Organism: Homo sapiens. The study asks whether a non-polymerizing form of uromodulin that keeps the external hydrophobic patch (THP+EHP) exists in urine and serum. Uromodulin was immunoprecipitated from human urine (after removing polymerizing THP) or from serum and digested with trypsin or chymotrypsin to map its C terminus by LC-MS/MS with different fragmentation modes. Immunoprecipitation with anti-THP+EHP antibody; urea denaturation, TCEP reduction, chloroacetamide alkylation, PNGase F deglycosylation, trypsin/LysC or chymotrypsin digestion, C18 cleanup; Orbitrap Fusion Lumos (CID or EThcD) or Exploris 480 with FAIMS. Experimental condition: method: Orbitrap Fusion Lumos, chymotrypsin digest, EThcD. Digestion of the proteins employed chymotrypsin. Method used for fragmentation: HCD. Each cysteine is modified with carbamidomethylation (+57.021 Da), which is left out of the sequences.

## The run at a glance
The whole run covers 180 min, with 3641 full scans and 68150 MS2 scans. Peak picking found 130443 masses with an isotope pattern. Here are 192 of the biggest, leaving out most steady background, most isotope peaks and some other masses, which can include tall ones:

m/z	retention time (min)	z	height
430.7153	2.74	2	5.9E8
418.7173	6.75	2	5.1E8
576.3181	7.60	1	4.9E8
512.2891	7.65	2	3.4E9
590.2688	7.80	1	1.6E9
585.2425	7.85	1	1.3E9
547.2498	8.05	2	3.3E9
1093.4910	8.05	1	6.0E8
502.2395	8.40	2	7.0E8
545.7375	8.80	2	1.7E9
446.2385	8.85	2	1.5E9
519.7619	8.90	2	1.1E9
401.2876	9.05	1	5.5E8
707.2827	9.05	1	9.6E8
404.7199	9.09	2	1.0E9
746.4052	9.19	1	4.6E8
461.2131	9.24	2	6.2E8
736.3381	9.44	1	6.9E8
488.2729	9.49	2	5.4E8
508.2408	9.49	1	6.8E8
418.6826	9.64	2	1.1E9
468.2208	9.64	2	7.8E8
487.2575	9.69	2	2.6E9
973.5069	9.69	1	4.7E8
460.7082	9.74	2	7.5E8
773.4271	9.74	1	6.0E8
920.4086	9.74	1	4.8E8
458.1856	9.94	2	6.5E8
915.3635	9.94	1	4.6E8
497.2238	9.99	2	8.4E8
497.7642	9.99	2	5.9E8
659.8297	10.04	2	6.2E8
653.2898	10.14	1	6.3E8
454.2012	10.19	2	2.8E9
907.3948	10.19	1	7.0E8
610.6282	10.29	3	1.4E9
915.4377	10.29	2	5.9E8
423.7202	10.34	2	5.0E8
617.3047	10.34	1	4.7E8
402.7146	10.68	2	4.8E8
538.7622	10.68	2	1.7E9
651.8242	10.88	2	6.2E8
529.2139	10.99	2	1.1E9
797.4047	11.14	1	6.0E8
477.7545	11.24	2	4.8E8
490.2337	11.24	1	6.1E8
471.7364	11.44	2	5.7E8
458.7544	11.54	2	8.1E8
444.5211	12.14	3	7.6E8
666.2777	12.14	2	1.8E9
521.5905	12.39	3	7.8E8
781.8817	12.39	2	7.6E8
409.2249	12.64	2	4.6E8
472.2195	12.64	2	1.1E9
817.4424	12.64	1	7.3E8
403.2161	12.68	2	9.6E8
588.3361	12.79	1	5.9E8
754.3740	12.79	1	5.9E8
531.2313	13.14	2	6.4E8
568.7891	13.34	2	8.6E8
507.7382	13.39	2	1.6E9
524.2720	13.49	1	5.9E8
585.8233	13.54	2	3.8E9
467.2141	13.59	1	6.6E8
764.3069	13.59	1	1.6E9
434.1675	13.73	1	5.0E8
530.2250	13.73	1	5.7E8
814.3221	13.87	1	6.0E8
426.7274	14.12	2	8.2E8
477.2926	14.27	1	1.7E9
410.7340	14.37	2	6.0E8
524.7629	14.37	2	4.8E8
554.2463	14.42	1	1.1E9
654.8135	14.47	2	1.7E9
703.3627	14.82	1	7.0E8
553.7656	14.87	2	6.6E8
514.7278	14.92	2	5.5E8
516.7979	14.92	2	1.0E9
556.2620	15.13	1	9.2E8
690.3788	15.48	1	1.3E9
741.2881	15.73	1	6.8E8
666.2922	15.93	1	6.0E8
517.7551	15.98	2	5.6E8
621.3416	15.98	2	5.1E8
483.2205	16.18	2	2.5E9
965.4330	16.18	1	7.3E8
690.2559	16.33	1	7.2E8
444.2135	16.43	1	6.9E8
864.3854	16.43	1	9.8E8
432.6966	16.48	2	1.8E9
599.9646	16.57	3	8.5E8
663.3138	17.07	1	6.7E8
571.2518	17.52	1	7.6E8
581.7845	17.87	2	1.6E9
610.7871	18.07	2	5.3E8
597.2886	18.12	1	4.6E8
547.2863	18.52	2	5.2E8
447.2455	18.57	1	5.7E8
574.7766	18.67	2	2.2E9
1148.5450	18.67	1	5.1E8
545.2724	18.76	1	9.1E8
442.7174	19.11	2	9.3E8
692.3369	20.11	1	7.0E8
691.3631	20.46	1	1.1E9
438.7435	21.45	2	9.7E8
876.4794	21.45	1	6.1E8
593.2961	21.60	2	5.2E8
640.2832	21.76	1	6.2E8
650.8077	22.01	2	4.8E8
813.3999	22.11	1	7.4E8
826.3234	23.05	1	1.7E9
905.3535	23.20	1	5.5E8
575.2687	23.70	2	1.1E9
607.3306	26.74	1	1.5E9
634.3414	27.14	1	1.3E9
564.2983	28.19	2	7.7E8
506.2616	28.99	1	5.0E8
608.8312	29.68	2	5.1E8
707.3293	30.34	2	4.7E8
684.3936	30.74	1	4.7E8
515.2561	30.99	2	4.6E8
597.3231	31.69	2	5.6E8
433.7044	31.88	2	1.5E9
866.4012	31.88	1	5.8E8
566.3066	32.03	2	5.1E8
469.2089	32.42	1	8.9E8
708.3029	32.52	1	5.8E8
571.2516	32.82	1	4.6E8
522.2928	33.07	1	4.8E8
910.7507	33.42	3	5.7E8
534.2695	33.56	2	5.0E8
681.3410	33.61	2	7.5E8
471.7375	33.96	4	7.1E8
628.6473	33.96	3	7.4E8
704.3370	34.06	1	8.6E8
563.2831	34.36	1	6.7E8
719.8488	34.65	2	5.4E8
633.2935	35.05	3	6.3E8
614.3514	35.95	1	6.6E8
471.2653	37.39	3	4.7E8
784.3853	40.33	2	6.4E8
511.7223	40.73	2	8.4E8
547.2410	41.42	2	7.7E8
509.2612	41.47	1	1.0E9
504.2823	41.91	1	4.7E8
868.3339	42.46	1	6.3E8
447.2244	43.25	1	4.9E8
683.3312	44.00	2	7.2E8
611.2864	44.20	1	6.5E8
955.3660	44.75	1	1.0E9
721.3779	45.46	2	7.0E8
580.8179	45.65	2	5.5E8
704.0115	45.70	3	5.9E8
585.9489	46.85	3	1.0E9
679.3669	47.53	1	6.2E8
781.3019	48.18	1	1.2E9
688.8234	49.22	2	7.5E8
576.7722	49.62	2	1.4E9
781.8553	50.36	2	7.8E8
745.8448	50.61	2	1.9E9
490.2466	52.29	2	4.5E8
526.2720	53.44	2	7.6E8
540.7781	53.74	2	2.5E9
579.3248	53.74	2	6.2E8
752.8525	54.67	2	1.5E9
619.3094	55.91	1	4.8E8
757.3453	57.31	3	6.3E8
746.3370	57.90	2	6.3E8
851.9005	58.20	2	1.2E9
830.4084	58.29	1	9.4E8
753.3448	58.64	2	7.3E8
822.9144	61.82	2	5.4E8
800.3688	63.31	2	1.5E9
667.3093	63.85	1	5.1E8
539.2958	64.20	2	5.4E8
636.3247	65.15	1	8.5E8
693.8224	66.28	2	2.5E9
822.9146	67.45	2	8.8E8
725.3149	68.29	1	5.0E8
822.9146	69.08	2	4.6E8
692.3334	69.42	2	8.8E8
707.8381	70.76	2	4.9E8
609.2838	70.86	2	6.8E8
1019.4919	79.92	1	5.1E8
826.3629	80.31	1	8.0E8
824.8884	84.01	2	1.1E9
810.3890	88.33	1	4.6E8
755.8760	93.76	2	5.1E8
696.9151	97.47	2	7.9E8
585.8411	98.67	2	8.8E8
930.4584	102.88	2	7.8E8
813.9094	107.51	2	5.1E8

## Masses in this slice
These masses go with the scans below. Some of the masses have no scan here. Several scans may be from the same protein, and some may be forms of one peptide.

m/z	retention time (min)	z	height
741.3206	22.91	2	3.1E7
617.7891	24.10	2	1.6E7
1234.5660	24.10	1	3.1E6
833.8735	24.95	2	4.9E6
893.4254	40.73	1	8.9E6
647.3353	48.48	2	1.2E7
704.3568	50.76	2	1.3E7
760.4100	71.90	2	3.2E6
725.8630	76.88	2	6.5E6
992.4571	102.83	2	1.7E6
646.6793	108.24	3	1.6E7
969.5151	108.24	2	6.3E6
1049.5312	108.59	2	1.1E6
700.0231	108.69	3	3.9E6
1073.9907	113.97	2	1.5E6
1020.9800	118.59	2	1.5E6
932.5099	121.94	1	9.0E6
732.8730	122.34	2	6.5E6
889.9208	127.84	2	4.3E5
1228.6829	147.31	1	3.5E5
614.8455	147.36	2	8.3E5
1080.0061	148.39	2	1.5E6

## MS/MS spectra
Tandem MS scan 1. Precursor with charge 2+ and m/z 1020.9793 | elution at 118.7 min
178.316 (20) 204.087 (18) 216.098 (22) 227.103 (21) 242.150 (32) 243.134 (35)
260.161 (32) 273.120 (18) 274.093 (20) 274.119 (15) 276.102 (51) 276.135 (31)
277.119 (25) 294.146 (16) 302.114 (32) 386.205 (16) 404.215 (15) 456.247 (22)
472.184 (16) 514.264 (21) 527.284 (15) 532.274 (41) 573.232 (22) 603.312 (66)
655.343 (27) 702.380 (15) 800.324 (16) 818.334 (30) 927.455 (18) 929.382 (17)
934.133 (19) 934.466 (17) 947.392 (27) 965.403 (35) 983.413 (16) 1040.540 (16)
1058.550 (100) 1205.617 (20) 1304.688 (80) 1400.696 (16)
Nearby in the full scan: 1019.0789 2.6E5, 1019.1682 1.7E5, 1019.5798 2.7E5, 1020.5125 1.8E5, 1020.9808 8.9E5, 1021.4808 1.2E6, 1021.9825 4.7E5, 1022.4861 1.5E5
Peptide call: DWSTTSGTFPTSAVAQGSQL
Estimated confidence: fairly confident, 90%
Alternative assignments: none in contention
Annotation: 1058.55 [y11], 603.31 [y6], 532.27 [y5], 243.13 [y2-NH3], 965.40 [b9-H2O], 242.15 [y2-H2O], 260.16 [y2], 302.11 [b2], 818.33 [b8-H2O], 456.25 [int PTSAV], 216.10 [int SQ], 573.23 [b5-H2O], 514.26 [y5-H2O], 1205.62 [y12], 273.12 [int QGS], 472.18 [b4-H2O], 1040.54 [y11-H2O], 983.41 [b9], 386.21 [y4-H2O], 274.12 [a2], 702.38 [y7], 527.28 [int PTSAVA], 404.22 [y4]

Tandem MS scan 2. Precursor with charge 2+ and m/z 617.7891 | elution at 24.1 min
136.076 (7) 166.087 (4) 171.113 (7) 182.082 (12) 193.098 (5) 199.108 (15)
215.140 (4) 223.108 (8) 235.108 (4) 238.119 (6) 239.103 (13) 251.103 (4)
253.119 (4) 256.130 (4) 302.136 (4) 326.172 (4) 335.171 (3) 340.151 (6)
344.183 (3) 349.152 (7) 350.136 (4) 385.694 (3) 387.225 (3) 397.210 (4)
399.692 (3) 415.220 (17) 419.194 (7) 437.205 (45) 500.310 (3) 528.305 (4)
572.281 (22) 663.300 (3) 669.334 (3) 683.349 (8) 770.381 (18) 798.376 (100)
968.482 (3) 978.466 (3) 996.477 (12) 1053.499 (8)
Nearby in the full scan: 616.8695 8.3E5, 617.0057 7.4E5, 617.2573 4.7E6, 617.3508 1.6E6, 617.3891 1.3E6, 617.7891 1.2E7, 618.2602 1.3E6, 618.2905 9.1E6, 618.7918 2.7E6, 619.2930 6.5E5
Peptide call: DVRSNPEPTGY
Estimated confidence: confident, 99%
Alternative assignments: none in contention
Annotation: 798.38 [b7], 437.21 [y4], 572.28 [b5], 770.38 [a7], 199.11 [int PT], 239.10 [y2], 996.48 [b9], 182.08 [y1], 1053.50 [b10], 419.19 [y4-H2O], 171.11 [int PT-CO], 136.08 [immonium Y], 340.15 [y3], 238.12 [int PTG-H2O], 256.13 [int PTG], 663.30 [y6], 669.33 [b6], 968.48 [a9], 978.47 [b9-H2O], 399.69 [b7²⁺], 335.17 [b6²⁺]

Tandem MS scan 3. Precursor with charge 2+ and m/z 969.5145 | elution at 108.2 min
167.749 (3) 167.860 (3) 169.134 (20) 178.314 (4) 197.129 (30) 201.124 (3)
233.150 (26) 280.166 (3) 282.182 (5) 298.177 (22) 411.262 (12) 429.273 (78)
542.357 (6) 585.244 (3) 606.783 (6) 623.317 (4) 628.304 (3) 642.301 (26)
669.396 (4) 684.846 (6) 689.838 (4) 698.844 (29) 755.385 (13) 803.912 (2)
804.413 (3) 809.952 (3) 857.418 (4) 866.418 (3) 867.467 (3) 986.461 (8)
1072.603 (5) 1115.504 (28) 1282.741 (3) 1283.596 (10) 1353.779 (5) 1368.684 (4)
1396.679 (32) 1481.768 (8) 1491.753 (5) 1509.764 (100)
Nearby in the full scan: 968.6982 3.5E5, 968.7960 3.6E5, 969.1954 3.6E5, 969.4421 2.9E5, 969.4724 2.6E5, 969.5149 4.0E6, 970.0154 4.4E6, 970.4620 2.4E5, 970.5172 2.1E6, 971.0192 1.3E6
Peptide call: KVEHESFEEPALIPVTL
Estimated confidence: confident, 99%
Alternative assignments: none in contention
Annotation: 1509.76 [b13], 429.27 [y4], 1396.68 [b12], 197.13 [int PV], 698.84 [b12²⁺], 1115.50 [b9], 233.15 [y2], 642.30 [b11²⁺], 298.18 [int PVT], 169.13 [int PV-CO], 755.39 [b13²⁺], 411.26 [y4-H2O], 1283.60 [b11], 986.46 [b8], 1481.77 [a13], 542.36 [y5], 606.78 [b10²⁺], 282.18 [int PAL], 1491.75 [b13-H2O], 1368.68 [a12], 623.32 [b5], 689.84 [b12-H2O²⁺], 857.42 [b7], 280.17 [int PVT-H2O], 201.12 [int VT], 804.41 [b14²⁺ 13C], 803.91 [b14²⁺]

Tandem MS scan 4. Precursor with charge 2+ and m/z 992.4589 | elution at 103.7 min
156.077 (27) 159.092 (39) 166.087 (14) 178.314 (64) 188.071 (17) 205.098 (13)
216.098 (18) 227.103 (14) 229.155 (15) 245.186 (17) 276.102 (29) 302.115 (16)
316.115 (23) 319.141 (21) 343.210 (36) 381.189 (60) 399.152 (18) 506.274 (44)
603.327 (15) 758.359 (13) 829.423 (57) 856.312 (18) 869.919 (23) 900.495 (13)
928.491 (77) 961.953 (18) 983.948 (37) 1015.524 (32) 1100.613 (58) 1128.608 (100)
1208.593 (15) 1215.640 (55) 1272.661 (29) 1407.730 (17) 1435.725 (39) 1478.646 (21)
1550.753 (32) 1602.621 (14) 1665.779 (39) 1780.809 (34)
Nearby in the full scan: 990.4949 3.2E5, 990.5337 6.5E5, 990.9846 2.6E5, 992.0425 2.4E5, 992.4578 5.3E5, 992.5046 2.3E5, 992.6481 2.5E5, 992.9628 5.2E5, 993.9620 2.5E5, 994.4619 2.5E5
Peptide call: SVRYPPEVSISGYDDNW
Estimated confidence: confident, 99%
Alternative assignments: none in contention
Annotation: 1128.61 [b10], 928.49 [b8], 1100.61 [a10], 829.42 [b7], 1215.64 [b11], 506.27 [b4], 159.09 [immonium W], 1435.73 [b13], 1665.78 [b15], 983.95 [prec-NH3²⁺], 343.21 [b3], 1015.52 [b9], 1550.75 [b14], 1272.66 [b12], 1478.65 [y13], 319.14 [y2], 856.31 [y7], 1407.73 [a13], 302.12 [y2-NH3], 603.33 [b5], 227.10 [int PE], 205.10 [y1], 900.50 [a8]

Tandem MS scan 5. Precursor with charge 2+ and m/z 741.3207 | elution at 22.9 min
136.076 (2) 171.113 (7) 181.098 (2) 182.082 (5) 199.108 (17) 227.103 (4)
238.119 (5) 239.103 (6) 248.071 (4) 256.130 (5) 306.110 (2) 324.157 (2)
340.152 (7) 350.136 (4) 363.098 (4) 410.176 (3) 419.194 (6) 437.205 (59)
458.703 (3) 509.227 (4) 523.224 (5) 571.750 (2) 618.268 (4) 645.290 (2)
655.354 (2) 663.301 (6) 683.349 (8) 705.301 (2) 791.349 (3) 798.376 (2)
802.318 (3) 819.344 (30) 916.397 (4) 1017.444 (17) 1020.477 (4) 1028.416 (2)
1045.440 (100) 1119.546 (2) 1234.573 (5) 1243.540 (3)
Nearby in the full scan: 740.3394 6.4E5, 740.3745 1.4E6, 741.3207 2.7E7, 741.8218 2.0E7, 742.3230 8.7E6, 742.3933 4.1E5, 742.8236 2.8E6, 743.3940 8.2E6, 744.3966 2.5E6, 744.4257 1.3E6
Compared with scan 2, this peptide measures about 247.06 Da heavier. Shared peaks include scan 2's y1, y2, y3, y4 and y6. Moved by the same mass, divided by the ion's charge: that scan's b5 to 819.34 (b7 here), b6 to 916.40 (b8 here), b6²⁺ to 458.70 (b8²⁺ here), b7 to 1045.44 (b9 here), b7²⁺ to 523.22 (b9²⁺ here).
Peptide call: SCDVRSNPEPTGY
Estimated confidence: confident, 99%
Alternative assignments: none in contention
Annotation: 1045.44 [b9], 437.21 [y4], 819.34 [b7], 199.11 [int PT], 1017.44 [a9], 171.11 [int PT-CO], 340.15 [y3], 663.30 [y6], 419.19 [y4-H2O], 239.10 [y2], 1234.57 [y11], 523.22 [b9²⁺], 238.12 [int PTG-H2O], 256.13 [int PTG], 182.08 [y1], 618.27 [b5], 227.10 [int PE], 248.07 [b2], 363.10 [b3], 1020.48 [y9], 916.40 [b8], 458.70 [b8²⁺], 791.35 [a7], 1243.54 [b11], 802.32 [b7-NH3], 410.18 [b7²⁺], 1028.42 [b9-NH3], 324.16 [int PEP], 136.08 [immonium Y], 181.10 [int PT-H2O], 1119.55 [y10], 645.29 [y6-H2O], 571.75 [b10²⁺], 705.30 [b6]

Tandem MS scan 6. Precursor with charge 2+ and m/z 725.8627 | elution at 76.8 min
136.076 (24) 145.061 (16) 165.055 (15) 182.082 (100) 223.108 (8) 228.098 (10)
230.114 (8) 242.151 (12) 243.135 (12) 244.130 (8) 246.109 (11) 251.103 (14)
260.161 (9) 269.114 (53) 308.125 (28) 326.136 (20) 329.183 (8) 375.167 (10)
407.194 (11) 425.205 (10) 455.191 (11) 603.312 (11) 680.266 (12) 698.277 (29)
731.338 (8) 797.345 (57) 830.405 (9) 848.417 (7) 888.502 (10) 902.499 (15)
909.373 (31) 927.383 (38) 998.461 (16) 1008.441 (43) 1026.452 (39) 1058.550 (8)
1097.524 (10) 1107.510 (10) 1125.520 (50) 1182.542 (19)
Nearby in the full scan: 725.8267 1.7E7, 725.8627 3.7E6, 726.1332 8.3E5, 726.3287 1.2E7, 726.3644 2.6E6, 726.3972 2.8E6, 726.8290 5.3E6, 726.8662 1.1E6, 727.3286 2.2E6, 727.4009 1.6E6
Relative to scan 1, the neutral mass is about 590.23 Da lighter. Recurring here: that scan's y2, y6 and y11.
Peptide call: SGTFPTSAVAQGSQL
Estimated confidence: fairly confident, 90%
Alternative assignments: none in contention
Annotation: 145.06 [b2], 242.15 [y2-H2O], 243.14 [y2-NH3], 246.11 [b3], 603.31 [y6], 228.10 [b3-H2O], 375.17 [b4-H2O], 830.41 [b9-H2O], 260.16 [y2], 329.18 [y3-H2O], 1058.55 [y11], 731.34 [b8-H2O], 848.42 [b9]

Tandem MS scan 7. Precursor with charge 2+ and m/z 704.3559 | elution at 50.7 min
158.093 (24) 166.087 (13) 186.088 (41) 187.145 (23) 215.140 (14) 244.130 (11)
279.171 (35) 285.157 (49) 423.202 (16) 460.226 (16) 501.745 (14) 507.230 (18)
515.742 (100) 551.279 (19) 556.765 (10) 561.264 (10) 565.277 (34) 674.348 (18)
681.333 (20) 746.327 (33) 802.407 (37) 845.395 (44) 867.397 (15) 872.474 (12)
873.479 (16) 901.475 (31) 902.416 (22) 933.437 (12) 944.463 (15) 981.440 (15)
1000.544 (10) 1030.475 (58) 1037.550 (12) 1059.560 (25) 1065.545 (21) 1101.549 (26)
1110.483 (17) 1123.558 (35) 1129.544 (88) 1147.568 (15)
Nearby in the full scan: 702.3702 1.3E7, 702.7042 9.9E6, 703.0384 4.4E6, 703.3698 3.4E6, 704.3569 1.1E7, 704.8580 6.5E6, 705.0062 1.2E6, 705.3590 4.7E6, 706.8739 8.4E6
Peptide call: NAVGM(ox)GRAEQVIF
Estimated confidence: confident, 99%
Alternative assignments: none in contention
Annotation: 515.74 [b10²⁺], 1129.54 [b11], 1030.48 [b10], 285.16 [b3], 186.09 [b2], 1123.56 [y10], 279.17 [y2], 565.28 [b11²⁺], 1101.55 [a11], 1059.56 [y10-CH4SO], 158.09 [a2], 902.42 [b9], 1065.55 [b11-CH4SO], 507.23 [b10-NH3²⁺], 166.09 [y1], 556.77 [b11-NH3²⁺]

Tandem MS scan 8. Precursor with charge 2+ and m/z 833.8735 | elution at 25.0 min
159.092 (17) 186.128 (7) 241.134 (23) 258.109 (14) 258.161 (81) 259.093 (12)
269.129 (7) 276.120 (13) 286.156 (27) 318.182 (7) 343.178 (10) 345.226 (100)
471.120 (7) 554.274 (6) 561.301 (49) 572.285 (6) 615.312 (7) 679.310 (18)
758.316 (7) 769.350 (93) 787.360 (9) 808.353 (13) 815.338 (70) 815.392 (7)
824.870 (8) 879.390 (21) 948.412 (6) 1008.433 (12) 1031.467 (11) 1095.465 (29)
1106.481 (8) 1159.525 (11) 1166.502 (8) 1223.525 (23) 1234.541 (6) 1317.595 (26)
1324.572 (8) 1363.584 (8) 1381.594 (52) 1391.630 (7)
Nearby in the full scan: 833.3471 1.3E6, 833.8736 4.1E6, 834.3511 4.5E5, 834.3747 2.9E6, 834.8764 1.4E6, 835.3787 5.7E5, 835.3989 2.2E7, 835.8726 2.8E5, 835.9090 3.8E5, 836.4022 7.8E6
Peptide call: none found

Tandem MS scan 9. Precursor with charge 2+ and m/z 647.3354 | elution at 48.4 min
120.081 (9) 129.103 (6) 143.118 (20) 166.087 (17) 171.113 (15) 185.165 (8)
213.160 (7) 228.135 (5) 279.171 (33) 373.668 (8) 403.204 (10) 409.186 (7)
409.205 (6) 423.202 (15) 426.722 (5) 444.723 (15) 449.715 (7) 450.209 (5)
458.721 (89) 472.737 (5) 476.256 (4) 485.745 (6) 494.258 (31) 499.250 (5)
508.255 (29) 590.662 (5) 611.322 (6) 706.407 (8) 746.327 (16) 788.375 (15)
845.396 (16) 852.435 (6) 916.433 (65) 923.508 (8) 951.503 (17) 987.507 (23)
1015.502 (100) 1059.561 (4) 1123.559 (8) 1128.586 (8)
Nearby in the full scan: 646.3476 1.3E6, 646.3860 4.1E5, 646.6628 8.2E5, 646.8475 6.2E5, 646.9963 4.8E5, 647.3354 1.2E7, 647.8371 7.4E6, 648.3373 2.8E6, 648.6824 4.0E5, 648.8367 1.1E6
Compared with scan 7, this peptide measures about 114.04 Da lighter. Recurring here: that scan's y1, y2 and y10. Moved by the same mass, divided by the ion's charge: that scan's b3 to 171.11 (b2 here), b9 to 788.38 (b8 here), b10 to 916.43 (b9 here), b10²⁺ to 458.72 (b9²⁺ here), b11 to 1015.50 (b10 here).
Peptide call: AVGM(ox)GRAEQVIF
Estimated confidence: confident, 99%
Alternative assignments: none in contention
Annotation: 1015.50 [b10], 458.72 [b9²⁺], 916.43 [b9], 279.17 [y2], 508.26 [b10²⁺], 987.51 [a10], 143.12 [a2], 951.50 [b10-CH4SO], 166.09 [y1], 788.38 [b8], 171.11 [b2], 120.08 [immonium F], 1128.59 [b11], 1123.56 [y10], 185.17 [int VI-CO], 213.16 [int VI], 449.72 [b9-H2O²⁺], 852.44 [b9-CH4SO], 228.14 [b3], 450.21 [b9-NH3²⁺], 499.25 [b10-H2O²⁺], 1059.56 [y10-CH4SO]

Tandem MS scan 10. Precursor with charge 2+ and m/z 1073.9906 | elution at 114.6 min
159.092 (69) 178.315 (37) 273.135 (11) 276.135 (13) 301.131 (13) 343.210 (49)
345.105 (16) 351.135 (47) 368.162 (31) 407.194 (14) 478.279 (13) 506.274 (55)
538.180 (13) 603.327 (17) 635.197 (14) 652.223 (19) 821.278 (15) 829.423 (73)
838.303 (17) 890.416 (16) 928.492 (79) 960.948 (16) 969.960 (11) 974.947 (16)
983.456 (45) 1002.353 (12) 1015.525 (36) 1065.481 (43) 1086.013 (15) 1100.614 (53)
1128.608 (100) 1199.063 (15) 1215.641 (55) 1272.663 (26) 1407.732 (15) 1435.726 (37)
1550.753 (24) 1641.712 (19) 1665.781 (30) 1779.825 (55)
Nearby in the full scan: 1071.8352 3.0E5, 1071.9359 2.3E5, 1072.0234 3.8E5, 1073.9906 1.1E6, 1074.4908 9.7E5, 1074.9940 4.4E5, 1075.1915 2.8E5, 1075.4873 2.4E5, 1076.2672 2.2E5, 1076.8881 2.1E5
Against scan 4, the neutral mass is about 163.06 Da heavier. The peaks in common include scan 4's b8, b9, b10, b11, b12, b13, b14 and b15. Moved by the same mass: scan 4's y1 to 368.16 (y2 here), y13 to 1641.71 (y14 here).
Peptide call: SVRYPPEVSISGYDDNWY
Estimated confidence: confident, 99%
Alternative assignments: none in contention
Annotation: 1128.61 [b10], 928.49 [b8], 829.42 [b7], 159.09 [immonium W], 1779.83 [b16], 1215.64 [b11], 506.27 [b4], 1100.61 [a10], 343.21 [b3], 983.46 [b17²⁺], 1065.48 [prec-NH3²⁺], 1435.73 [b13], 1015.53 [b9], 368.16 [y2], 1665.78 [b15], 1272.66 [b12], 1550.75 [b14], 1641.71 [y14], 603.33 [b5], 345.11 [int DDN], 890.42 [b16²⁺], 974.95 [b17-NH3²⁺], 1407.73 [a13], 301.13 [int NW], 478.28 [a4], 1002.35 [y8-NH3], 273.14 [int NW-CO]

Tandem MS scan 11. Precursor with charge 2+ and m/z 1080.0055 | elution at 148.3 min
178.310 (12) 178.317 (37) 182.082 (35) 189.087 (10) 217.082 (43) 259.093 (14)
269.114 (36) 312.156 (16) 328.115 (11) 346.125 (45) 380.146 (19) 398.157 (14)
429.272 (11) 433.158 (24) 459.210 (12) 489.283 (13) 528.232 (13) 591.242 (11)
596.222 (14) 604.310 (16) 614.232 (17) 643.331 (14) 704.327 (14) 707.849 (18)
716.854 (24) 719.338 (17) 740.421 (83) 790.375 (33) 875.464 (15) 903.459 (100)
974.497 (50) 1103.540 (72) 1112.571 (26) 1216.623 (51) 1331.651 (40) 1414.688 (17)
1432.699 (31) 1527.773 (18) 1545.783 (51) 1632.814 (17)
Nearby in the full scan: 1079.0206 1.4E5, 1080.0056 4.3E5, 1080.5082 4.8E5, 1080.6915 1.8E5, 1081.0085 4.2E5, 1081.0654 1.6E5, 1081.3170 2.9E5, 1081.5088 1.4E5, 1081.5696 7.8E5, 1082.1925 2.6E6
Peptide call: AKAAFDDAIAELDTLSEESY
Estimated confidence: confident, 99%
Alternative assignments: none in contention
Annotation: 903.46 [b9], 1103.54 [b11], 1545.78 [b15], 1216.62 [b12], 974.50 [b10], 346.13 [int SEE], 217.08 [int DT], 1331.65 [b13], 269.11 [y2], 182.08 [y1], 790.38 [b8], 1432.70 [b14], 433.16 [int SEES], 716.85 [b14²⁺], 380.15 [y3-H2O], 707.85 [b14-H2O²⁺], 1527.77 [b15-H2O], 719.34 [b7], 1632.81 [b16], 1414.69 [b14-H2O], 614.23 [y5], 604.31 [b6], 875.46 [a9], 596.22 [y5-H2O], 398.16 [y3], 259.09 [int EE], 489.28 [b5], 459.21 [int ELDT], 328.12 [int SEE-H2O], 189.09 [int DT-CO]

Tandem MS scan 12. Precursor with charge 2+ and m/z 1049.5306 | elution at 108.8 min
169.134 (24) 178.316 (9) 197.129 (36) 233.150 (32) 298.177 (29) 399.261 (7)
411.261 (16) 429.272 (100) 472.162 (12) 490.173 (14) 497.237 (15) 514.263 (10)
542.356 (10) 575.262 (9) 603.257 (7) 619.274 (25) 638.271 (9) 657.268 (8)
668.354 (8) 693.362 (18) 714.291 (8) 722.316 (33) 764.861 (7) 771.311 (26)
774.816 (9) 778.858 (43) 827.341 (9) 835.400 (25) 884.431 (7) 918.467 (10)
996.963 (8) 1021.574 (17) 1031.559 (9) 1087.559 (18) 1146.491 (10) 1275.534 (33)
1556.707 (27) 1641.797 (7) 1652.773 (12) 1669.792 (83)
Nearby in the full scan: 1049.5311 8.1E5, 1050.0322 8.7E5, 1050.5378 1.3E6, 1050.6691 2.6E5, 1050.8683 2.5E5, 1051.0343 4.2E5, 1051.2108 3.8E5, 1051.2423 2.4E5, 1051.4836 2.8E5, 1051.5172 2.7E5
Relative to scan 3, this peptide measures about 160.03 Da heavier. Shared peaks include that scan's y2, y4 and y5. Moved by the same mass, divided by the ion's charge: that scan's b8 to 1146.49 (b9 here), b9 to 1275.53 (b10 here), b11²⁺ to 722.32 (b12²⁺ here), b12 to 1556.71 (b13 here), b12²⁺ to 778.86 (b13²⁺ here).
Peptide call: CKVEHESFEEPALIPVTL
Estimated confidence: fairly confident, 90%
Alternative assignments: none in contention
Annotation: 429.27 [y4], 1669.79 [b14], 778.86 [b13²⁺], 197.13 [int PV], 1275.53 [b10], 722.32 [b12²⁺], 233.15 [y2], 298.18 [int PVT], 1556.71 [b13], 835.40 [b14²⁺], 169.13 [int PV-CO], 411.26 [y4-H2O], 1652.77 [b14-NH3], 1146.49 [b9], 542.36 [y5], 638.27 [b10²⁺], 1641.80 [a14]

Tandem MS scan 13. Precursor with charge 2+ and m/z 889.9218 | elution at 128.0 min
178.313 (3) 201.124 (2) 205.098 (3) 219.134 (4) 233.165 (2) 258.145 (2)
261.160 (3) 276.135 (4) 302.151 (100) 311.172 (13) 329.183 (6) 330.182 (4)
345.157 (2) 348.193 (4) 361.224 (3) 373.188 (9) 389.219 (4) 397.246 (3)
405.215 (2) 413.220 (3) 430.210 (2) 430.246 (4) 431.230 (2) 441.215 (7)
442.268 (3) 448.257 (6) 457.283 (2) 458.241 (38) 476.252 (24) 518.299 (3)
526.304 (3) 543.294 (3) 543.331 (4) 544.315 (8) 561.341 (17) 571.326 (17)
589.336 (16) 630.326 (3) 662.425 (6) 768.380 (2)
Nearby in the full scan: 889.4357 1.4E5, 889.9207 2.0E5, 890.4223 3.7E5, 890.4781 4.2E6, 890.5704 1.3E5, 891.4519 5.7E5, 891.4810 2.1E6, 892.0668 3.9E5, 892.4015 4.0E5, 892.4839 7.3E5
Peptide call: LEGPEEISGFEGDTVSL
Estimated confidence: tentative, 50%
Alternative assignments: none in contention
Annotation: 219.13 [y2], 768.38 [b7], 201.12 [y2-H2O]

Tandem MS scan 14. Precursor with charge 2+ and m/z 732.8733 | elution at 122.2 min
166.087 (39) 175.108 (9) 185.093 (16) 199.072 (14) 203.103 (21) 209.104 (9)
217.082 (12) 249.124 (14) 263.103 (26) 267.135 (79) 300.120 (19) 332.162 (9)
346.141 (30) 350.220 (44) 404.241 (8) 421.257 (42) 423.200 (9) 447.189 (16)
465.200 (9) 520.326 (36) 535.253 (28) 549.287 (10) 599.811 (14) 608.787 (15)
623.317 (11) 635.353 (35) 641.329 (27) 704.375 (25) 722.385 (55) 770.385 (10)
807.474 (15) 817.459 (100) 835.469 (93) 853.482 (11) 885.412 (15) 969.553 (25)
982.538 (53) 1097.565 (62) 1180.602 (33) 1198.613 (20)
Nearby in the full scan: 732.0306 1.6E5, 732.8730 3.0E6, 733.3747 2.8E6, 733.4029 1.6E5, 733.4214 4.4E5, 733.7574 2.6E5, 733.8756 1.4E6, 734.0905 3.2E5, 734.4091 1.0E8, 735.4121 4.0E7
Peptide call: VIHAVDSLFN(deam)TTF
Estimated confidence: confident, 99%
Alternative assignments: none in contention
Annotation: 817.46 [b8-H2O], 835.47 [b8], 267.14 [y2], 1097.57 [b10], 722.39 [b7], 982.54 [b9], 350.22 [b3], 421.26 [b4], 166.09 [y1], 520.33 [b5], 635.35 [b6], 1180.60 [b11-H2O], 641.33 [b12-H2O²⁺], 263.10 [int FN(deam)], 704.38 [b7-H2O], 203.10 [int TT], 1198.61 [b11], 185.09 [int TT-H2O], 807.47 [a8], 249.12 [y2-H2O], 599.81 [b11²⁺], 199.07 [int N(deam)T-H2O], 217.08 [int N(deam)T], 549.29 [b10²⁺], 175.11 [int TT-CO], 209.10 [int HA], 465.20 [y4-H2O], 423.20 [int HAVD]

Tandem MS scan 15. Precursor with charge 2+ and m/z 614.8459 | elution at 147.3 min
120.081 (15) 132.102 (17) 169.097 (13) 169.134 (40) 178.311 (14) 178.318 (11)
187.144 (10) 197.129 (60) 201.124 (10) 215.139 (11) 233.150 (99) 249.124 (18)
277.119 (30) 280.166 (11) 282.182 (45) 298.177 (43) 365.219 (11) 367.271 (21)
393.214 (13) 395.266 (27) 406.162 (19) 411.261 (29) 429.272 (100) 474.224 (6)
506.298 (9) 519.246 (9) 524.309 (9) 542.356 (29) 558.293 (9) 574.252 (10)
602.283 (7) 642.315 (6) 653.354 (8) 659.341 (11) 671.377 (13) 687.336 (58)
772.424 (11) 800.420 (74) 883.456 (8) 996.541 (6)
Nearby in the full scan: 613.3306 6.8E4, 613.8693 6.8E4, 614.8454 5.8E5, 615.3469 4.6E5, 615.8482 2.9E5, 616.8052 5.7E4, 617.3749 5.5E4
Against scan 3, this peptide measures about 709.34 Da lighter. Shared peaks include scan 3's y2, y4 and y5. Shifted by that mass: that scan's b8 to 277.12 (b2 here), b9 to 406.16 (b3 here), b11 to 574.25 (b5 here), b12 to 687.34 (b6 here), b13 to 800.42 (b7 here).
Peptide call: FEEPALIPVTL
Estimated confidence: confident, 99%
Alternative assignments: none in contention
Annotation: 429.27 [y4], 233.15 [y2], 800.42 [b7], 197.13 [int PV], 687.34 [b6], 282.18 [int PAL], 298.18 [int PVT], 169.13 [int PV-CO], 277.12 [b2], 542.36 [y5], 411.26 [y4-H2O], 395.27 [int PALI], 406.16 [b3], 249.12 [a2], 132.10 [y1], 120.08 [immonium F], 169.10 [int PA], 280.17 [int PVT-H2O], 215.14 [y2-H2O], 772.42 [a7], 659.34 [a6], 574.25 [b5], 201.12 [int VT], 996.54 [b9]

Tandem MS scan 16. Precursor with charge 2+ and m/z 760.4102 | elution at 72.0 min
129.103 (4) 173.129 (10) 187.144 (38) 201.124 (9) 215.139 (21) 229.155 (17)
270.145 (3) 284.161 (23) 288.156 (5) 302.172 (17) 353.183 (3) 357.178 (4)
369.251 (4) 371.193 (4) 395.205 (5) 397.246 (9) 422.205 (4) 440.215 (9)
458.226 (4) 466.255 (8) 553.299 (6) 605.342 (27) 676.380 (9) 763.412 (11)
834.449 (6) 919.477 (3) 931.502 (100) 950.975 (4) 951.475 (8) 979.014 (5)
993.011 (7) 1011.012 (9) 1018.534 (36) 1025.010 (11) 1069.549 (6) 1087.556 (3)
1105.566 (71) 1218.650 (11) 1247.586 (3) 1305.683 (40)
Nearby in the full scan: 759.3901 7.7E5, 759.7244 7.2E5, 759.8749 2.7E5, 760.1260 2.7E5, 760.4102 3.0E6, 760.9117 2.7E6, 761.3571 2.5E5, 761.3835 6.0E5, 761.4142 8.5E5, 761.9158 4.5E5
Peptide call: TISISSPASAPIGRY
Estimated confidence: confident, 99%
Alternative assignments: none in contention
Annotation: 931.50 [y9], 1105.57 [y11], 1305.68 [y13], 187.14 [a2], 1018.53 [y10], 605.34 [y5], 284.16 [b3-H2O], 215.14 [b2], 302.17 [b3], 763.41 [y7], 1218.65 [y12], 173.13 [int IS-CO], 676.38 [y6], 201.12 [int IS], 397.25 [b4-H2O], 466.26 [y9²⁺], 834.45 [y8], 395.21 [y3], 288.16 [int SIS], 270.15 [int SIS-H2O], 1087.56 [y11-H2O]

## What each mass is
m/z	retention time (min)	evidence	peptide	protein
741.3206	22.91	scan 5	SCDVRSNPEPTGY	NECTIN2
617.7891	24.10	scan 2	DVRSNPEPTGY	NECTIN2
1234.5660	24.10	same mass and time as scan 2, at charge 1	DVRSNPEPTGY	NECTIN2
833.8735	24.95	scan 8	unassigned	-
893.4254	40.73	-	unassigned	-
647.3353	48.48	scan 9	AVGM(ox)GRAEQVIF	NECTIN2
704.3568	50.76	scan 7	NAVGM(ox)GRAEQVIF	NECTIN2
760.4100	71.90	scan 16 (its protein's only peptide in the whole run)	TISISSPASAPIGRY	TGM3 (rests on one peptide)
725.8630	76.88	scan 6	SGTFPTSAVAQGSQL	NECTIN2
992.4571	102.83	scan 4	SVRYPPEVSISGYDDNW	NECTIN2
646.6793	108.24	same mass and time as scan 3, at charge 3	KVEHESFEEPALIPVTL	NECTIN2
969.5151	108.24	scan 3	KVEHESFEEPALIPVTL	NECTIN2
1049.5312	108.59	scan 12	CKVEHESFEEPALIPVTL	NECTIN2
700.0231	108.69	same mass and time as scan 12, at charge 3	CKVEHESFEEPALIPVTL	NECTIN2
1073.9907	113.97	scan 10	SVRYPPEVSISGYDDNWY	NECTIN2
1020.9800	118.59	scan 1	DWSTTSGTFPTSAVAQGSQL	NECTIN2
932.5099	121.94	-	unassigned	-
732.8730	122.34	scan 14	VIHAVDSLFN(deam)TTF	NECTIN2
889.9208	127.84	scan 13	LEGPEEISGFEGDTVSL (only a guess)	CD300LG, if the peptide is right
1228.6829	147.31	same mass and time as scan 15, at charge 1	FEEPALIPVTL	NECTIN2
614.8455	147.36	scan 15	FEEPALIPVTL	NECTIN2
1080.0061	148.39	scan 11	AKAAFDDAIAELDTLSEESY	YWHAE

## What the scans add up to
- Scans 1, 2, 3, 4, 5, 6, 7, 9, 10, 12, 14 and 15: 12 peptides of Nectin-2 (NECTIN2, Q92692). These scans cover residues 238-273, 282-327 and 333-345 of its 538 residues.